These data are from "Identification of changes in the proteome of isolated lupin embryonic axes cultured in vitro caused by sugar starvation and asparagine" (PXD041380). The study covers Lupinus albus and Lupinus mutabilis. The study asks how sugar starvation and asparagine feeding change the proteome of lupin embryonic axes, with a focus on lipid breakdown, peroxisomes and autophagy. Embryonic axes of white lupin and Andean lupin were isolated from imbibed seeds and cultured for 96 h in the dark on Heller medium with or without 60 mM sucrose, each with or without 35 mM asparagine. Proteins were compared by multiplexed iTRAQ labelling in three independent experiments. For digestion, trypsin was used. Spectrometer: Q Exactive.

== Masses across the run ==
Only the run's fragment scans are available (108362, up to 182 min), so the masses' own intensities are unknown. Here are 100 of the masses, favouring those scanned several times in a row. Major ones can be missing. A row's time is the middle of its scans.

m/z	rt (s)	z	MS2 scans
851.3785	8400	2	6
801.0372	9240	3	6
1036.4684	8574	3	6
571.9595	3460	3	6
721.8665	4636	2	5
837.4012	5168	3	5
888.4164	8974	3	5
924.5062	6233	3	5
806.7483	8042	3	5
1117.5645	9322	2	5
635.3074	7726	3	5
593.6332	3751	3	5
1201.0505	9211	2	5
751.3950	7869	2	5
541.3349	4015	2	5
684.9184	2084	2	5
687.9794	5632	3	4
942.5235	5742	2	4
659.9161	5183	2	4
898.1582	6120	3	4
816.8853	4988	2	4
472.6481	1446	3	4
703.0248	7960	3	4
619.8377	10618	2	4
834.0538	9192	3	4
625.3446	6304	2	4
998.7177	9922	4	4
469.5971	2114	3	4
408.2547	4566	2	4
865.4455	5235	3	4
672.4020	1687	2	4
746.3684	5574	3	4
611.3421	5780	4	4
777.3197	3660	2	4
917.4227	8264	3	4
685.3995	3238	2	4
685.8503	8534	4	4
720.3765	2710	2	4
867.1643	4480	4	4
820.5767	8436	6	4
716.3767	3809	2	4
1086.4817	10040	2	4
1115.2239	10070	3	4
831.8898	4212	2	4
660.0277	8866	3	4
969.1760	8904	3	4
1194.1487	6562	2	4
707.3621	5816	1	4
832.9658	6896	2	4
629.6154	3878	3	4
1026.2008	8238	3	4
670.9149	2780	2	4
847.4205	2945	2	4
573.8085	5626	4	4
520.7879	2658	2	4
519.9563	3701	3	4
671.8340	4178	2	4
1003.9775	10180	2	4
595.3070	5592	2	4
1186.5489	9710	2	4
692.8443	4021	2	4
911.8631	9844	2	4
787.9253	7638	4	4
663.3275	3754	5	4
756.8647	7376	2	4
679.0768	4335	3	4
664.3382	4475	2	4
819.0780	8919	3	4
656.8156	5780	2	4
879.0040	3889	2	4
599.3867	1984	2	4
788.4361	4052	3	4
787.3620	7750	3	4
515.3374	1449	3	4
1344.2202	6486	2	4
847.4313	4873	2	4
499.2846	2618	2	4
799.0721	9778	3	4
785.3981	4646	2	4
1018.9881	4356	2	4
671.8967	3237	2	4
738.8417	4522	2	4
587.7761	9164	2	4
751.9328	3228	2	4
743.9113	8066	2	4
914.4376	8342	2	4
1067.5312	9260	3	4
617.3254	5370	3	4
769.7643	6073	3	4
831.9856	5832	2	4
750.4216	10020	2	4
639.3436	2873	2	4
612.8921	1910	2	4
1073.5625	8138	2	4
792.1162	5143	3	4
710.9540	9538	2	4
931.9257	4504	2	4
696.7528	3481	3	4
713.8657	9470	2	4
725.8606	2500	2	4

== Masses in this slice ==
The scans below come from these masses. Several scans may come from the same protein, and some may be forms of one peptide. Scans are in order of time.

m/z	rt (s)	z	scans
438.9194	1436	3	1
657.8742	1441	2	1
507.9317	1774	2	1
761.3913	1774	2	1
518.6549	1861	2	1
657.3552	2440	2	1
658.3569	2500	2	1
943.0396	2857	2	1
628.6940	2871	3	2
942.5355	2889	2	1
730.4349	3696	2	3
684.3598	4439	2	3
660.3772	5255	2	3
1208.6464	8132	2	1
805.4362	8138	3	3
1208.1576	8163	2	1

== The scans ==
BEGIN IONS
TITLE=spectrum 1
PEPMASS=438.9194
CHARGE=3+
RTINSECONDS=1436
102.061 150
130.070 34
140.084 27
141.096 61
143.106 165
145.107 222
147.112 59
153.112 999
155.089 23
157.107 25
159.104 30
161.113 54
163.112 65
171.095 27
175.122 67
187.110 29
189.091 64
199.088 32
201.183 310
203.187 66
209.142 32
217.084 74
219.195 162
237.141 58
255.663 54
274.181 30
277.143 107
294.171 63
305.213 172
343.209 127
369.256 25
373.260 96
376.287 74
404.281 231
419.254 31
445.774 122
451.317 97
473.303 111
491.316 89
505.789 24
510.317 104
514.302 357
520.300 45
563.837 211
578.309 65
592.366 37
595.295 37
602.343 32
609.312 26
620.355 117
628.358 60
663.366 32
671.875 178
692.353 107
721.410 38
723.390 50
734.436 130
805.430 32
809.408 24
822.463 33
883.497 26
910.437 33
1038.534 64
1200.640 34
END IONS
Sequences that fit: {"(itraq8)-SGENIHVVR": 0.90}
Source protein: Putative transcription factor WD40-like family (Lalb_Chr20g0121511, A0A6A4NR98, Lupinus albus)
Fragment assignments: 175.12 = y_1, 255.66 = y_4^2+, 305.21 = intact tag, 373.26 = y_3, 510.32 = y_4, 578.31 = b_3, 692.35 = b_4, 805.43 = b_5

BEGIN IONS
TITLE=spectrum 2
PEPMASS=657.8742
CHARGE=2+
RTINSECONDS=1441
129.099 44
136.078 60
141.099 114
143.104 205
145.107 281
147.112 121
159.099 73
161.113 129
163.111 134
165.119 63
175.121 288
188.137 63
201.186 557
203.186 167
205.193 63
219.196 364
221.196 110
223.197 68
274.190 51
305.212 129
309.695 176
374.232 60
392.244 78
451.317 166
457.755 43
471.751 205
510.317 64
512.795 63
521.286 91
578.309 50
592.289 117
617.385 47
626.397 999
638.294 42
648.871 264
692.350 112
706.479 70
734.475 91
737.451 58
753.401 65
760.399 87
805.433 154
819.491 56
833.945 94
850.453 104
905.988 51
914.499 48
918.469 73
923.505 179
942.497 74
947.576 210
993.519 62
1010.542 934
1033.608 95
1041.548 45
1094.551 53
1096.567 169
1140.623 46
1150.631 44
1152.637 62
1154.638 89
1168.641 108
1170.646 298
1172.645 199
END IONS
The same neutral mass as scan 1, at another charge and at about the same time. Recurring here: that scan's b_3, b_4, b_5, y_1 and y_4.
Sequences that fit: {"(itraq8)-SGENIHVVR": 0.99}
Source protein: Putative transcription factor WD40-like family (Lalb_Chr20g0121511, A0A6A4NR98, Lupinus albus)
Fragment assignments: 175.12 = y_1, 274.19 = y_2, 305.21 = intact tag, 392.24 = b_1, 471.75 = b_6^2+, 510.32 = y_4, 521.29 = b_7^2+, 578.31 = b_3, 648.87 = precursor-18^2+, 692.35 = b_4, 737.45 = y_6, 805.43 = b_5, 914.50 = a_6, 923.51 = y_8, 942.50 = b_6, 1041.55 = b_7, 1140.62 = b_8

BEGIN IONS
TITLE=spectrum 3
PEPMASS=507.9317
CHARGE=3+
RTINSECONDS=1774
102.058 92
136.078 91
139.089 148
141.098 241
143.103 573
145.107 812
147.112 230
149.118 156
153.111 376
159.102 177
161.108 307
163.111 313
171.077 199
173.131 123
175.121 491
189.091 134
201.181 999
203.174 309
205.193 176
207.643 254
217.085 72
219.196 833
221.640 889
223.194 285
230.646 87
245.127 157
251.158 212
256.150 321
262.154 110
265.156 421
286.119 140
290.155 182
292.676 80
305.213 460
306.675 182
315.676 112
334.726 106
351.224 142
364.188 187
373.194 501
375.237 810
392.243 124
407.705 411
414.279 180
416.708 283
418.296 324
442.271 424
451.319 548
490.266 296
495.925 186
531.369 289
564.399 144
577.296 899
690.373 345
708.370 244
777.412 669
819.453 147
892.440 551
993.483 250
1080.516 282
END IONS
Sequences that fit: {"(itraq8)-HSTDSLSDLSR": 0.99}
Source protein: Putative PH domain-containing protein (Lalb_Chr02g0152561, A0A6A4R1Z3, Lupinus albus)
Fragment assignments: 175.12 = y_1, 221.64 = b_1^2+, 245.13 = y_2-17, 256.15 = b_2-18^2+, 262.15 = y_2, 265.16 = b_2^2+, 305.21 = intact tag, 306.68 = b_3-18^2+, 315.68 = b_3^2+, 364.19 = b_4-18^2+, 373.19 = b_4^2+, 375.24 = y_3, 407.71 = b_5-18^2+, 414.28 = a_1, 416.71 = b_5^2+, 442.27 = b_1, 490.27 = y_4, 577.30 = y_5, 690.37 = y_6, 777.41 = y_7, 892.44 = y_8, 993.48 = y_9, 1080.52 = y_10

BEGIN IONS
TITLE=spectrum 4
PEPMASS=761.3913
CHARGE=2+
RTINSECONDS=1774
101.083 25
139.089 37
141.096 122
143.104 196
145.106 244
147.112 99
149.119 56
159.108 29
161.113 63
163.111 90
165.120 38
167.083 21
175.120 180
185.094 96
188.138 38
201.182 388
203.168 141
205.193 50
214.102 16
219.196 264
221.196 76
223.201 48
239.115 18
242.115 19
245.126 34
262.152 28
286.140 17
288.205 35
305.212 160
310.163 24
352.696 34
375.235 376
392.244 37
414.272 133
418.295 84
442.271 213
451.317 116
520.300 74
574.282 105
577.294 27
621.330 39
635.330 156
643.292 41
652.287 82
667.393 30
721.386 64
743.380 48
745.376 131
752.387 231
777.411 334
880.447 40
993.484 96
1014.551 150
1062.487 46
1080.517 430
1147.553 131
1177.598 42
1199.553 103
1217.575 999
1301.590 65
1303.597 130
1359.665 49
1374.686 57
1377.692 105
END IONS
Same neutral mass as scan 3, in a different charge state and at about the same time. Recurring here: scan 3's b_1, y_1, y_2, y_3, y_5, y_7, y_9 and y_10.
Sequences that fit: {"(itraq8)-HSTDSLSDLSR": 0.99}
Source protein: Putative PH domain-containing protein (Lalb_Chr02g0152561, A0A6A4R1Z3, Lupinus albus)
Fragment assignments: 175.12 = y_1, 245.13 = y_2-17, 262.15 = y_2, 305.21 = intact tag, 375.24 = y_3, 414.27 = a_1, 442.27 = b_1, 574.28 = b_8^2+, 577.29 = y_5, 745.38 = b_4, 752.39 = precursor-18^2+, 777.41 = y_7, 993.48 = y_9, 1080.52 = y_10, 1147.55 = b_8

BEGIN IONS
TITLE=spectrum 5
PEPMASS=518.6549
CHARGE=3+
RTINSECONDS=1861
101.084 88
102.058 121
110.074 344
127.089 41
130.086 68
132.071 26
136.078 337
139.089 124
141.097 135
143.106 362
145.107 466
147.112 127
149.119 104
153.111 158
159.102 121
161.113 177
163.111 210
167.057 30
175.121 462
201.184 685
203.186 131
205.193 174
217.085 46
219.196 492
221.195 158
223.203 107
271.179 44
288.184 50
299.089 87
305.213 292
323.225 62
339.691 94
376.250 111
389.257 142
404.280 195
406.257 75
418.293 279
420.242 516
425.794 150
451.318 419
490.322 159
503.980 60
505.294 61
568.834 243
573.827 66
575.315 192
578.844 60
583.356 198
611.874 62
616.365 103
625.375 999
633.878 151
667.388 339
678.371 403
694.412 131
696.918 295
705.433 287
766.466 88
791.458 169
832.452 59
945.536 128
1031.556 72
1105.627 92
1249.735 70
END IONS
Sequences that fit: {"(itraq8)-LK(itraq8)EGETIR": 0.98}
Source protein: Putative PH domain-containing protein (Lalb_Chr02g0152561, A0A6A4R1Z3, Lupinus albus)
Fragment assignments: 175.12 = y_1, 271.18 = y_2-17, 305.21 = intact tag, 389.26 = y_3, 418.29 = b_1, 425.79 = b_2^2+, 490.32 = b_3^2+, 568.83 = y_7^2+, 575.32 = y_5, 583.36 = b_5^2+, 625.38 = b_6-17^2+, 633.88 = b_6^2+, 1249.74 = b_6-17

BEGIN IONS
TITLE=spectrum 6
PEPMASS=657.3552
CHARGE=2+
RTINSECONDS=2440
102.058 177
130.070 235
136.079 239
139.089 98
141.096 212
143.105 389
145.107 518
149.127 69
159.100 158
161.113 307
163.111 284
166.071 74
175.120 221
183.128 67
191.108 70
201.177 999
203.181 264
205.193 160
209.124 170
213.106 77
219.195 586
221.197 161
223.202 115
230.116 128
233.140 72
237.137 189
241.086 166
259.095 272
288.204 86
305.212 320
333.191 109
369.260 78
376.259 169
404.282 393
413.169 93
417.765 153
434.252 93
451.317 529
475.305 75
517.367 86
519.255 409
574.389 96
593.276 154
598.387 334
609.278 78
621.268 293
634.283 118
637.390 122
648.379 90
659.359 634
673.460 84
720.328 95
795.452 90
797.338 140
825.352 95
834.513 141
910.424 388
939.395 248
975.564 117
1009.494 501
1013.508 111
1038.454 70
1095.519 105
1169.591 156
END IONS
Sequences that fit: {"(itraq8)-VLYDGETGR": 0.90}
Source protein: Putative RNA recognition motif domain-containing protein (Lalb_Chr23g0267081, A0A6A5LSJ1, Lupinus albus)
Fragment assignments: 175.12 = y_1, 305.21 = intact tag, 333.19 = y_3, 404.28 = b_1, 517.37 = b_2, 519.26 = y_5, 634.28 = y_6, 795.45 = b_4, 797.34 = y_7, 910.42 = y_8

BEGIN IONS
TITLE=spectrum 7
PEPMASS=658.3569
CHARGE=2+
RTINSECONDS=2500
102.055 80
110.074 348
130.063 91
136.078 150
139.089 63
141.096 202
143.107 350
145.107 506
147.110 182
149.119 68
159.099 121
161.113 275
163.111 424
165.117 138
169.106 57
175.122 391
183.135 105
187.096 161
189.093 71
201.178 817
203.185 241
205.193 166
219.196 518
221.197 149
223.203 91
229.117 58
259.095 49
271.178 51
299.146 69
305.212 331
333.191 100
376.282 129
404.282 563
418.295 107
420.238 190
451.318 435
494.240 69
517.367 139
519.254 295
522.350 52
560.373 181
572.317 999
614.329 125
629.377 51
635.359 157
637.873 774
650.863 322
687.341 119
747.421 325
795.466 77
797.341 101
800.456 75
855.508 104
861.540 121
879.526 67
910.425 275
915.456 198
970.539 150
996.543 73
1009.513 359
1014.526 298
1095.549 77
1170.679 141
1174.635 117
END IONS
Sequences that fit: {"(itraq8)-VLYDGETGR as its M+2 isotope": 0.98}
Source protein: Putative RNA recognition motif domain-containing protein (Lalb_Chr23g0267081, A0A6A5LSJ1, Lupinus albus)
Fragment assignments: 102.06 = imm. E, 136.08 = imm. Y, 175.12 = y_1, 305.21 = intact tag, 333.19 = y_3, 376.28 = a_1, 404.28 = b_1, 517.37 = b_2, 519.25 = y_5, 795.47 = b_4, 797.34 = y_7, 910.43 = y_8

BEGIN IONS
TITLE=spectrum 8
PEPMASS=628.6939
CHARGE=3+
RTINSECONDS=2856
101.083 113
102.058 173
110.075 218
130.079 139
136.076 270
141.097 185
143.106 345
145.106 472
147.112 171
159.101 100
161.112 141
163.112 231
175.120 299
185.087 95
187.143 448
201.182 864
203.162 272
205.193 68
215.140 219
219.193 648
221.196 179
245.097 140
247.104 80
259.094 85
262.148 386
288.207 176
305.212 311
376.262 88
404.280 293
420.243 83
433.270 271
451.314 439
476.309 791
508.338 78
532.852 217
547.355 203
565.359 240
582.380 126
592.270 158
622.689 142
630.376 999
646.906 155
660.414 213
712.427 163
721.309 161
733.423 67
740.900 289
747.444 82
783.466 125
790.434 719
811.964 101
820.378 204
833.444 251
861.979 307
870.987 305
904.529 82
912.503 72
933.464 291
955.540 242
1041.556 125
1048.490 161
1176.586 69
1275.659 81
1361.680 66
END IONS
Sequences that fit: {"(itraq8)-VK(itraq8)DIVESNESR": 0.99}
Source protein: Histidine--tRNA ligase, cytoplasmic (Lalb_Chr16g0387641, A0A6A4P6X7, Lupinus albus)
Fragment assignments: 175.12 = y_1, 262.15 = y_2, 305.21 = intact tag, 404.28 = b_1, 476.31 = b_3^2+, 532.85 = b_4^2+, 582.38 = b_5^2+, 592.27 = y_5, 622.69 = precursor-18^3+, 646.91 = b_6^2+, 721.31 = y_6, 740.90 = y_10^2+, 747.44 = b_8^2+, 811.96 = b_9^2+, 820.38 = y_7, 933.46 = y_8, 1048.49 = y_9

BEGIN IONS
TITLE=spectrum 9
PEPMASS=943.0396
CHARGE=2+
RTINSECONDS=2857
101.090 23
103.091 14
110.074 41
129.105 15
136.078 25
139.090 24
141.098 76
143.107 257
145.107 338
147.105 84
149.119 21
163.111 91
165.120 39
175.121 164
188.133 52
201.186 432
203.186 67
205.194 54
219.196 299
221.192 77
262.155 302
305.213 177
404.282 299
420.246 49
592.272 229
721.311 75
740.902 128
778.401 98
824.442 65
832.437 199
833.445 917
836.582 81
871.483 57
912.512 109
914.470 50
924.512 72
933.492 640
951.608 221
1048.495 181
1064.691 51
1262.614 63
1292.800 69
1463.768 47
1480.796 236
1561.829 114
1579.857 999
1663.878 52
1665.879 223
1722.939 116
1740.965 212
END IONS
Sequences that fit: {"(itraq8)-VK(itraq8)DIVESNESR as its M+1 isotope": 0.99}
Source protein: Histidine--tRNA ligase, cytoplasmic (Lalb_Chr16g0387641, A0A6A4P6X7, Lupinus albus)
Fragment assignments: 175.12 = y_1, 262.16 = y_2, 305.21 = intact tag, 404.28 = b_1, 592.27 = y_5, 721.31 = y_6, 740.90 = y_10^2+, 836.58 = b_2, 951.61 = b_3, 1048.50 = y_9, 1064.69 = b_4, 1292.80 = b_6, 1463.77 = y_10-17, 1480.80 = y_10

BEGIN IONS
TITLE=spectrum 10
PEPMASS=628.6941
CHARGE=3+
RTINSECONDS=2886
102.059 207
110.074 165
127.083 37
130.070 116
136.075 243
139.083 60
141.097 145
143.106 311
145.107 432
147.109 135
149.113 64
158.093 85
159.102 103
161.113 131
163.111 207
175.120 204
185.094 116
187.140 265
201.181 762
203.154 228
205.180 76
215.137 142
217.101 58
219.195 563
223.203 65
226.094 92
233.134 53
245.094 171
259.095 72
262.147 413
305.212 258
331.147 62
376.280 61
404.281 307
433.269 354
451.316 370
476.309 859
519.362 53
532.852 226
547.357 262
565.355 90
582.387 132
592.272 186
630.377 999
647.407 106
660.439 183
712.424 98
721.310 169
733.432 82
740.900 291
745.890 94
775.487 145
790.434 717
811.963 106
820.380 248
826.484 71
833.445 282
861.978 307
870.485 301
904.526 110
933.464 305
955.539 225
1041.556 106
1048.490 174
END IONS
Same precursor as scan 8. Shared peaks include that scan's y_1, y_2, y_5, y_6, y_7, y_8, y_9 and y_10^2+.
Sequences that fit: {"(itraq8)-VK(itraq8)DIVESNESR": 0.99}
Source protein: Histidine--tRNA ligase, cytoplasmic (Lalb_Chr16g0387641, A0A6A4P6X7, Lupinus albus)
Fragment assignments: 158.09 = y_1-17, 175.12 = y_1, 262.15 = y_2, 305.21 = intact tag, 404.28 = b_1, 476.31 = b_3^2+, 532.85 = b_4^2+, 582.39 = b_5^2+, 592.27 = y_5, 721.31 = y_6, 740.90 = y_10^2+, 811.96 = b_9^2+, 820.38 = y_7, 933.46 = y_8, 1048.49 = y_9

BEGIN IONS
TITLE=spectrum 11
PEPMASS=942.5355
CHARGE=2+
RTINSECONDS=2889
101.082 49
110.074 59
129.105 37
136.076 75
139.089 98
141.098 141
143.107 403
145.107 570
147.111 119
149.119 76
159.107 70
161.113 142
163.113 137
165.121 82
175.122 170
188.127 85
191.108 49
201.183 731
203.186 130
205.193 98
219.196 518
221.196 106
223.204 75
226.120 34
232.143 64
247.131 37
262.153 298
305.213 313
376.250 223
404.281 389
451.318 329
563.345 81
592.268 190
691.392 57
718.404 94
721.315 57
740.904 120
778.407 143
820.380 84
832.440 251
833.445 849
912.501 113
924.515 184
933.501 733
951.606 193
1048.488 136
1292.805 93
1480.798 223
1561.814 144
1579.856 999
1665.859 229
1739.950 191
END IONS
The same neutral mass as scan 8, at another charge. The peaks in common include that scan's b_1, y_1, y_2, y_5, y_6, y_7, y_9 and y_10^2+.
Sequences that fit: {"(itraq8)-VK(itraq8)DIVESNESR": 0.99}
Source protein: Histidine--tRNA ligase, cytoplasmic (Lalb_Chr16g0387641, A0A6A4P6X7, Lupinus albus)
Fragment assignments: 175.12 = y_1, 262.15 = y_2, 305.21 = intact tag, 404.28 = b_1, 592.27 = y_5, 721.32 = y_6, 740.90 = y_10^2+, 820.38 = y_7, 951.61 = b_3, 1048.49 = y_9, 1292.81 = b_6, 1480.80 = y_10

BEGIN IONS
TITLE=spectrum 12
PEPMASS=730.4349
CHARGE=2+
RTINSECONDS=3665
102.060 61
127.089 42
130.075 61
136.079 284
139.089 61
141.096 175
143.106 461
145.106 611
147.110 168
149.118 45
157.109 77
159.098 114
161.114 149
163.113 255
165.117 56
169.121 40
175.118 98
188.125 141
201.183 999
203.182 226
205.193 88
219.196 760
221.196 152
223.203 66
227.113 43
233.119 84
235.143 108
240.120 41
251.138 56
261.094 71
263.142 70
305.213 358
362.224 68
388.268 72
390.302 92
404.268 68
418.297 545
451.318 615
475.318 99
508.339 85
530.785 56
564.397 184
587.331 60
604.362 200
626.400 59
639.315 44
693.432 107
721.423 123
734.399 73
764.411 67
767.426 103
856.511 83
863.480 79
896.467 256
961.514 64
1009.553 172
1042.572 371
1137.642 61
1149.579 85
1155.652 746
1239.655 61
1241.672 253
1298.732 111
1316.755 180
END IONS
Sequences that fit: {"(itraq8)-IGEYEIK(itraq8)": 0.99}
Source protein: Histidine--tRNA ligase, cytoplasmic (Lalb_Chr16g0387641, A0A6A4P6X7, Lupinus albus)
Fragment assignments: 305.21 = intact tag, 390.30 = a_1, 418.30 = b_1, 451.32 = y_1, 475.32 = b_2, 564.40 = y_2, 604.36 = b_3, 721.42 = precursor-18^2+, 767.43 = b_4, 856.51 = y_4, 896.47 = b_5, 1009.55 = b_6, 1042.57 = y_6

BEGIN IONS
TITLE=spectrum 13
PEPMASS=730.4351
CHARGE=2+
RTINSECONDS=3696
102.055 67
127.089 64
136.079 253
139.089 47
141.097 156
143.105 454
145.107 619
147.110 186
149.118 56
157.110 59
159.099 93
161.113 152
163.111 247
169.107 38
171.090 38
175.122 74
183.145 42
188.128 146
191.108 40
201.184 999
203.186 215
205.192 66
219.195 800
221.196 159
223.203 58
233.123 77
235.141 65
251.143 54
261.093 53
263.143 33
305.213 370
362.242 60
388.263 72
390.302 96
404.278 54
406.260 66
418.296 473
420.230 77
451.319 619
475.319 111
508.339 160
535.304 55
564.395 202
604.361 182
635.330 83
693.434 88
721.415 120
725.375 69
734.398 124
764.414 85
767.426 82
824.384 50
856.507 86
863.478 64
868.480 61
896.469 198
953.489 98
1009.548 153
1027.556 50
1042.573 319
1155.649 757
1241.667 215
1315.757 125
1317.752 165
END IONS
Same precursor as scan 12. The peaks in common include that scan's b_2, b_3, b_4, b_5, b_6, y_1, y_4 and y_6.
Sequences that fit: {"(itraq8)-IGEYEIK(itraq8)": 0.99}
Source protein: Histidine--tRNA ligase, cytoplasmic (Lalb_Chr16g0387641, A0A6A4P6X7, Lupinus albus)
Fragment assignments: 102.06 = imm. E, 305.21 = intact tag, 390.30 = a_1, 418.30 = b_1, 451.32 = y_1, 475.32 = b_2, 604.36 = b_3, 767.43 = b_4, 856.51 = y_4, 896.47 = b_5, 1009.55 = b_6, 1042.57 = y_6

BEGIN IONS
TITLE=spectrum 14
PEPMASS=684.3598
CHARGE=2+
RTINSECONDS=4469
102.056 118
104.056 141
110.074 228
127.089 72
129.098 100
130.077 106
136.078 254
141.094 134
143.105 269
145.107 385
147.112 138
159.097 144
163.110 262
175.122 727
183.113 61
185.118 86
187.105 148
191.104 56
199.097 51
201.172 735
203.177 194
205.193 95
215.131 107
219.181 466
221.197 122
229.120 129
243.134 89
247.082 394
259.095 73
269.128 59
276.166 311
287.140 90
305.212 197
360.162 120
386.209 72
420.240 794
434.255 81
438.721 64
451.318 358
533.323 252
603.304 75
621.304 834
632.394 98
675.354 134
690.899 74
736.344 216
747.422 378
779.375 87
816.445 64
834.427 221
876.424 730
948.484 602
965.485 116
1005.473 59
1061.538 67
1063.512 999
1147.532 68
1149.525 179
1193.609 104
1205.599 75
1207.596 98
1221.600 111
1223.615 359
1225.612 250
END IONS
Sequences that fit: {"(itraq8)-DLVDSMVER": 0.99}
Source protein: O-fucosyltransferase family protein (Lalb_Chr25g0278651, A0A6A4NCX0, Lupinus albus)
Fragment assignments: 102.06 = imm. E, 104.06 = imm. M, 175.12 = y_1, 287.14 = y_2-17, 305.21 = intact tag, 360.16 = y_6-17^2+, 386.21 = y_3-17, 420.24 = b_1, 533.32 = b_2, 603.30 = y_5-18, 621.30 = y_5, 632.39 = b_3, 675.35 = precursor-18^2+, 736.34 = y_6, 747.42 = b_4, 816.45 = b_5-18, 948.48 = y_8, 965.49 = b_6, 1193.61 = b_8

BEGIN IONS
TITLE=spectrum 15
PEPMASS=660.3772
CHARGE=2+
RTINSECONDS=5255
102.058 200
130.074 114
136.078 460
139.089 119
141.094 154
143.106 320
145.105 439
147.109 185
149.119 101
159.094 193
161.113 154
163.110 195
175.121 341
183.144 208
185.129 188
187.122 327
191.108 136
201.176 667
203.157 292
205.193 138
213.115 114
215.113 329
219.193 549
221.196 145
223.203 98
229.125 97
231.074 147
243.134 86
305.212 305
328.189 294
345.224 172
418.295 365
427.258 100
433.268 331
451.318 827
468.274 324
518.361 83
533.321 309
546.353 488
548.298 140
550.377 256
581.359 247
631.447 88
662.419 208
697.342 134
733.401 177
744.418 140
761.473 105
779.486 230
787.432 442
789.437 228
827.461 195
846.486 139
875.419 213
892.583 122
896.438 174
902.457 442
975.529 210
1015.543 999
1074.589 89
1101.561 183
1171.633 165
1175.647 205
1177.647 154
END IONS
Sequences that fit: {"(itraq8)-LDEALEVAR": 0.99}
Source protein: histone deacetylase (Lalb_Chr14g0367721, A0A6A5NH74, Lupinus albus)
Fragment assignments: 175.12 = y_1, 229.13 = y_4-17^2+, 305.21 = intact tag, 345.22 = y_3, 418.30 = b_1, 533.32 = b_2, 733.40 = b_4, 787.43 = y_7, 846.49 = b_5, 902.46 = y_8, 975.53 = b_6, 1074.59 = b_7

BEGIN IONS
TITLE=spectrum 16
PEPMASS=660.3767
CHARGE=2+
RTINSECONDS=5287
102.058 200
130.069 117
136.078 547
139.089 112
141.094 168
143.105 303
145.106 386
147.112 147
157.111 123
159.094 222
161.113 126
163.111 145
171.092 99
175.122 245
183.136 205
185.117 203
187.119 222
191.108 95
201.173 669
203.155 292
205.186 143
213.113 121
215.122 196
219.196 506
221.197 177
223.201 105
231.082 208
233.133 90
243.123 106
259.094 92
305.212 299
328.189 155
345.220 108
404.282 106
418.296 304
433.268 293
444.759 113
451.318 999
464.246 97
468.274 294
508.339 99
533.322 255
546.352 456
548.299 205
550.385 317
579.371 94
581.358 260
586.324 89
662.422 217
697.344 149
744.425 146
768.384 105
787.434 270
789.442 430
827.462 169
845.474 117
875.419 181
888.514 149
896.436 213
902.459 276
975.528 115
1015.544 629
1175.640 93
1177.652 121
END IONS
The same precursor as scan 15. The peaks in common include scan 15's b_1, b_2, b_6, y_1, y_3, y_7 and y_8.
Sequences that fit: {"(itraq8)-LDEALEVAR": 0.90}
Source protein: histone deacetylase (Lalb_Chr14g0367721, A0A6A5NH74, Lupinus albus)
Fragment assignments: 175.12 = y_1, 305.21 = intact tag, 345.22 = y_3, 418.30 = b_1, 533.32 = b_2, 787.43 = y_7, 902.46 = y_8, 975.53 = b_6

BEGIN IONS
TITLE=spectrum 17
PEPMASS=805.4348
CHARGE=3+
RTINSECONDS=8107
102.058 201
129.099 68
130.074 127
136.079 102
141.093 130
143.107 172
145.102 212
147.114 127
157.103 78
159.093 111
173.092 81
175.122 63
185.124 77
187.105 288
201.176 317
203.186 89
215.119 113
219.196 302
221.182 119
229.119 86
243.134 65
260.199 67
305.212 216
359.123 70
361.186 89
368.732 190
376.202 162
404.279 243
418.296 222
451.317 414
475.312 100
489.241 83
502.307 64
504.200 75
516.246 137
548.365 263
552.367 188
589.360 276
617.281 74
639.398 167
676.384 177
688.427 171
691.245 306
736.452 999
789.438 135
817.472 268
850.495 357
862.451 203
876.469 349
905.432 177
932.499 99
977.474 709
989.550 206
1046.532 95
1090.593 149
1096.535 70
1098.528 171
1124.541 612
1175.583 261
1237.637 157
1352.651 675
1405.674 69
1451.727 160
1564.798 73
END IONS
Sequences that fit: {"(itraq8)-LEEGEDFIDVLNPSTK(itraq8)": 0.99}
Source protein: glutamate--tRNA ligase (Lalb_Chr02g0147381, A0A6A5N798, Lupinus albus)
Fragment assignments: 229.12 = ID internal, 305.21 = intact tag, 368.73 = y_4^2+, 418.30 = b_1, 451.32 = y_1, 552.37 = y_2, 639.40 = y_3, 676.38 = b_3, 736.45 = y_4, 850.50 = y_5, 862.45 = b_5, 977.47 = b_6, 1124.54 = b_7, 1237.64 = b_8, 1352.65 = b_9, 1451.73 = b_10, 1564.80 = b_11

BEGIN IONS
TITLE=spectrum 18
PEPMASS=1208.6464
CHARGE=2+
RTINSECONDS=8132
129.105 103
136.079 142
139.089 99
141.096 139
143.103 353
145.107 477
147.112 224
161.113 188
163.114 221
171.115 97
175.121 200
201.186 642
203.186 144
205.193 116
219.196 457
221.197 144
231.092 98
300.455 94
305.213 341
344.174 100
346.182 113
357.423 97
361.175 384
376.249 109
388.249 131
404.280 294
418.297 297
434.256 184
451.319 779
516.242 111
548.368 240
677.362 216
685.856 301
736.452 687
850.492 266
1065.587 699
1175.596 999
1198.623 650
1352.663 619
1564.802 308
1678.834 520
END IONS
Sequences that fit: {"(itraq8)-LEEGEDFIDVLNPSTK(itraq8) as its M+2 isotope": 0.60}
Source protein: glutamate--tRNA ligase (Lalb_Chr02g0147381, A0A6A5N798, Lupinus albus), if the peptide is right
Fragment assignments: 305.21 = intact tag, 418.30 = b_1, 451.32 = y_1, 736.45 = y_4, 850.49 = y_5, 1352.66 = b_9, 1564.80 = b_11, 1678.83 = b_12

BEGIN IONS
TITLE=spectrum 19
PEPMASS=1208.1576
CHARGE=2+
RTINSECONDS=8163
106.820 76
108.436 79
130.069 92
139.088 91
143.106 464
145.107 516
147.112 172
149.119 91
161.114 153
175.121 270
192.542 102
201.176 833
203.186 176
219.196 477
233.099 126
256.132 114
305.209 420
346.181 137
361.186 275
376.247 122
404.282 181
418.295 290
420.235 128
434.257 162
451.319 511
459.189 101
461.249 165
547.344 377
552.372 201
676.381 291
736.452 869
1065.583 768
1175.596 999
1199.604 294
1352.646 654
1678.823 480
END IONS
Sequences that fit: {"(itraq8)-LEEGEDFIDVLNPSTK(itraq8) as its M+1 isotope": 0.75}
Source protein: glutamate--tRNA ligase (Lalb_Chr02g0147381, A0A6A5N798, Lupinus albus), if the peptide is right
Fragment assignments: 418.30 = b_1, 451.32 = y_1, 547.34 = b_2, 552.37 = y_2, 676.38 = b_3, 736.45 = y_4, 1352.65 = b_9, 1678.82 = b_12

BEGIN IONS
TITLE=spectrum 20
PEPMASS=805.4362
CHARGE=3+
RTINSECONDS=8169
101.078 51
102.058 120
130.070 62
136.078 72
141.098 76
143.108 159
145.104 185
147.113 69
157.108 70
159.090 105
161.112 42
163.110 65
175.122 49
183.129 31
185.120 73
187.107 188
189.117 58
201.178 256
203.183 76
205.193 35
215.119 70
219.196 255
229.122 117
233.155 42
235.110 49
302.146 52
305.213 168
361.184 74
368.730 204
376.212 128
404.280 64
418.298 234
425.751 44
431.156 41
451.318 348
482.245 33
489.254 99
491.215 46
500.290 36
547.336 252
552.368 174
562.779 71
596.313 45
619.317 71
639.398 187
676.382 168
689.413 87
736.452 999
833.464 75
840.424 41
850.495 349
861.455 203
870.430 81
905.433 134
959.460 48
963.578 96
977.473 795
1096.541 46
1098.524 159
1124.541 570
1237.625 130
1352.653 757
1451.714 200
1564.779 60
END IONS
The same precursor as scan 17. Recurring here: that scan's b_9, b_10, y_1, y_2, y_3, y_4, y_4^2+ and y_5.
Sequences that fit: {"(itraq8)-LEEGEDFIDVLNPSTK(itraq8)": 0.99}
Source protein: glutamate--tRNA ligase (Lalb_Chr02g0147381, A0A6A5N798, Lupinus albus)
Fragment assignments: 305.21 = intact tag, 368.73 = y_4^2+, 418.30 = b_1, 425.75 = y_5^2+, 451.32 = y_1, 491.22 = DFID internal, 547.34 = b_2, 552.37 = y_2, 639.40 = y_3, 676.38 = b_3, 736.45 = y_4, 833.46 = y_5-17, 850.50 = y_5, 861.46 = y_13-17^2+, 959.46 = b_6-18, 963.58 = y_6, 977.47 = b_6, 1096.54 = a_7, 1124.54 = b_7, 1237.63 = b_8, 1352.65 = b_9, 1451.71 = b_10

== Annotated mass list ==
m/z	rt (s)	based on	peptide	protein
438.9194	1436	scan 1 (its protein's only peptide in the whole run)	(itraq8)-SGENIHVVR	Putative transcription factor WD40-like family (A0A6A4NR98) (rests on one peptide)
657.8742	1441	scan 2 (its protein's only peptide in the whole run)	(itraq8)-SGENIHVVR	Putative transcription factor WD40-like family (A0A6A4NR98) (rests on one peptide)
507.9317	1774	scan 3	(itraq8)-HSTDSLSDLSR	Putative PH domain-containing protein (A0A6A4R1Z3)
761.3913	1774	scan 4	(itraq8)-HSTDSLSDLSR	Putative PH domain-containing protein (A0A6A4R1Z3)
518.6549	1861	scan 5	(itraq8)-LK(itraq8)EGETIR	Putative PH domain-containing protein (A0A6A4R1Z3)
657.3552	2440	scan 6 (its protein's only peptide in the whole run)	(itraq8)-VLYDGETGR	Putative RNA recognition motif domain-containing protein (A0A6A5LSJ1) (rests on one peptide)
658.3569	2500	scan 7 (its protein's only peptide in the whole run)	(itraq8)-VLYDGETGR as its M+2 isotope	Putative RNA recognition motif domain-containing protein (A0A6A5LSJ1) (rests on one peptide)
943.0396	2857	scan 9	(itraq8)-VK(itraq8)DIVESNESR as its M+1 isotope	Histidine--tRNA ligase, cytoplasmic (A0A6A4P6X7)
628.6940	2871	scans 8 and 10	(itraq8)-VK(itraq8)DIVESNESR	Histidine--tRNA ligase, cytoplasmic (A0A6A4P6X7)
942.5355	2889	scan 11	(itraq8)-VK(itraq8)DIVESNESR	Histidine--tRNA ligase, cytoplasmic (A0A6A4P6X7)
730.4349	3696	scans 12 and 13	(itraq8)-IGEYEIK(itraq8)	Histidine--tRNA ligase, cytoplasmic (A0A6A4P6X7)
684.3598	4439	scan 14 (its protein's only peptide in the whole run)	(itraq8)-DLVDSMVER	O-fucosyltransferase family protein (A0A6A4NCX0) (rests on one peptide)
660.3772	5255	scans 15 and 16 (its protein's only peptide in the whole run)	(itraq8)-LDEALEVAR	histone deacetylase (A0A6A5NH74) (rests on one peptide)
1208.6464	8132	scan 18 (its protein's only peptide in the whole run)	(itraq8)-LEEGEDFIDVLNPSTK(itraq8) as its M+2 isotope (uncertain)	glutamate--tRNA ligase (A0A6A5N798), if the peptide is right (rests on one peptide)
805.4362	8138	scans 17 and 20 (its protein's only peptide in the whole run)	(itraq8)-LEEGEDFIDVLNPSTK(itraq8)	glutamate--tRNA ligase (A0A6A5N798) (rests on one peptide)
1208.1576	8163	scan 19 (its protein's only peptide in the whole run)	(itraq8)-LEEGEDFIDVLNPSTK(itraq8) as its M+1 isotope (uncertain)	glutamate--tRNA ligase (A0A6A5N798), if the peptide is right (rests on one peptide)

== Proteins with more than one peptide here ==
- Scans 3, 4 and 5: 2 peptides of Putative PH domain-containing protein (Lalb_Chr02g0152561, A0A6A4R1Z3, Lupinus albus). These scans cover residues 167-174 and 252-262 of its 284 residues.
- Scans 8, 9, 10, 11, 12 and 13: 2 peptides of Histidine--tRNA ligase, cytoplasmic (Lalb_Chr16g0387641, A0A6A4P6X7, Lupinus albus). These scans cover residues 416-426 and 575-581 of its 872 residues.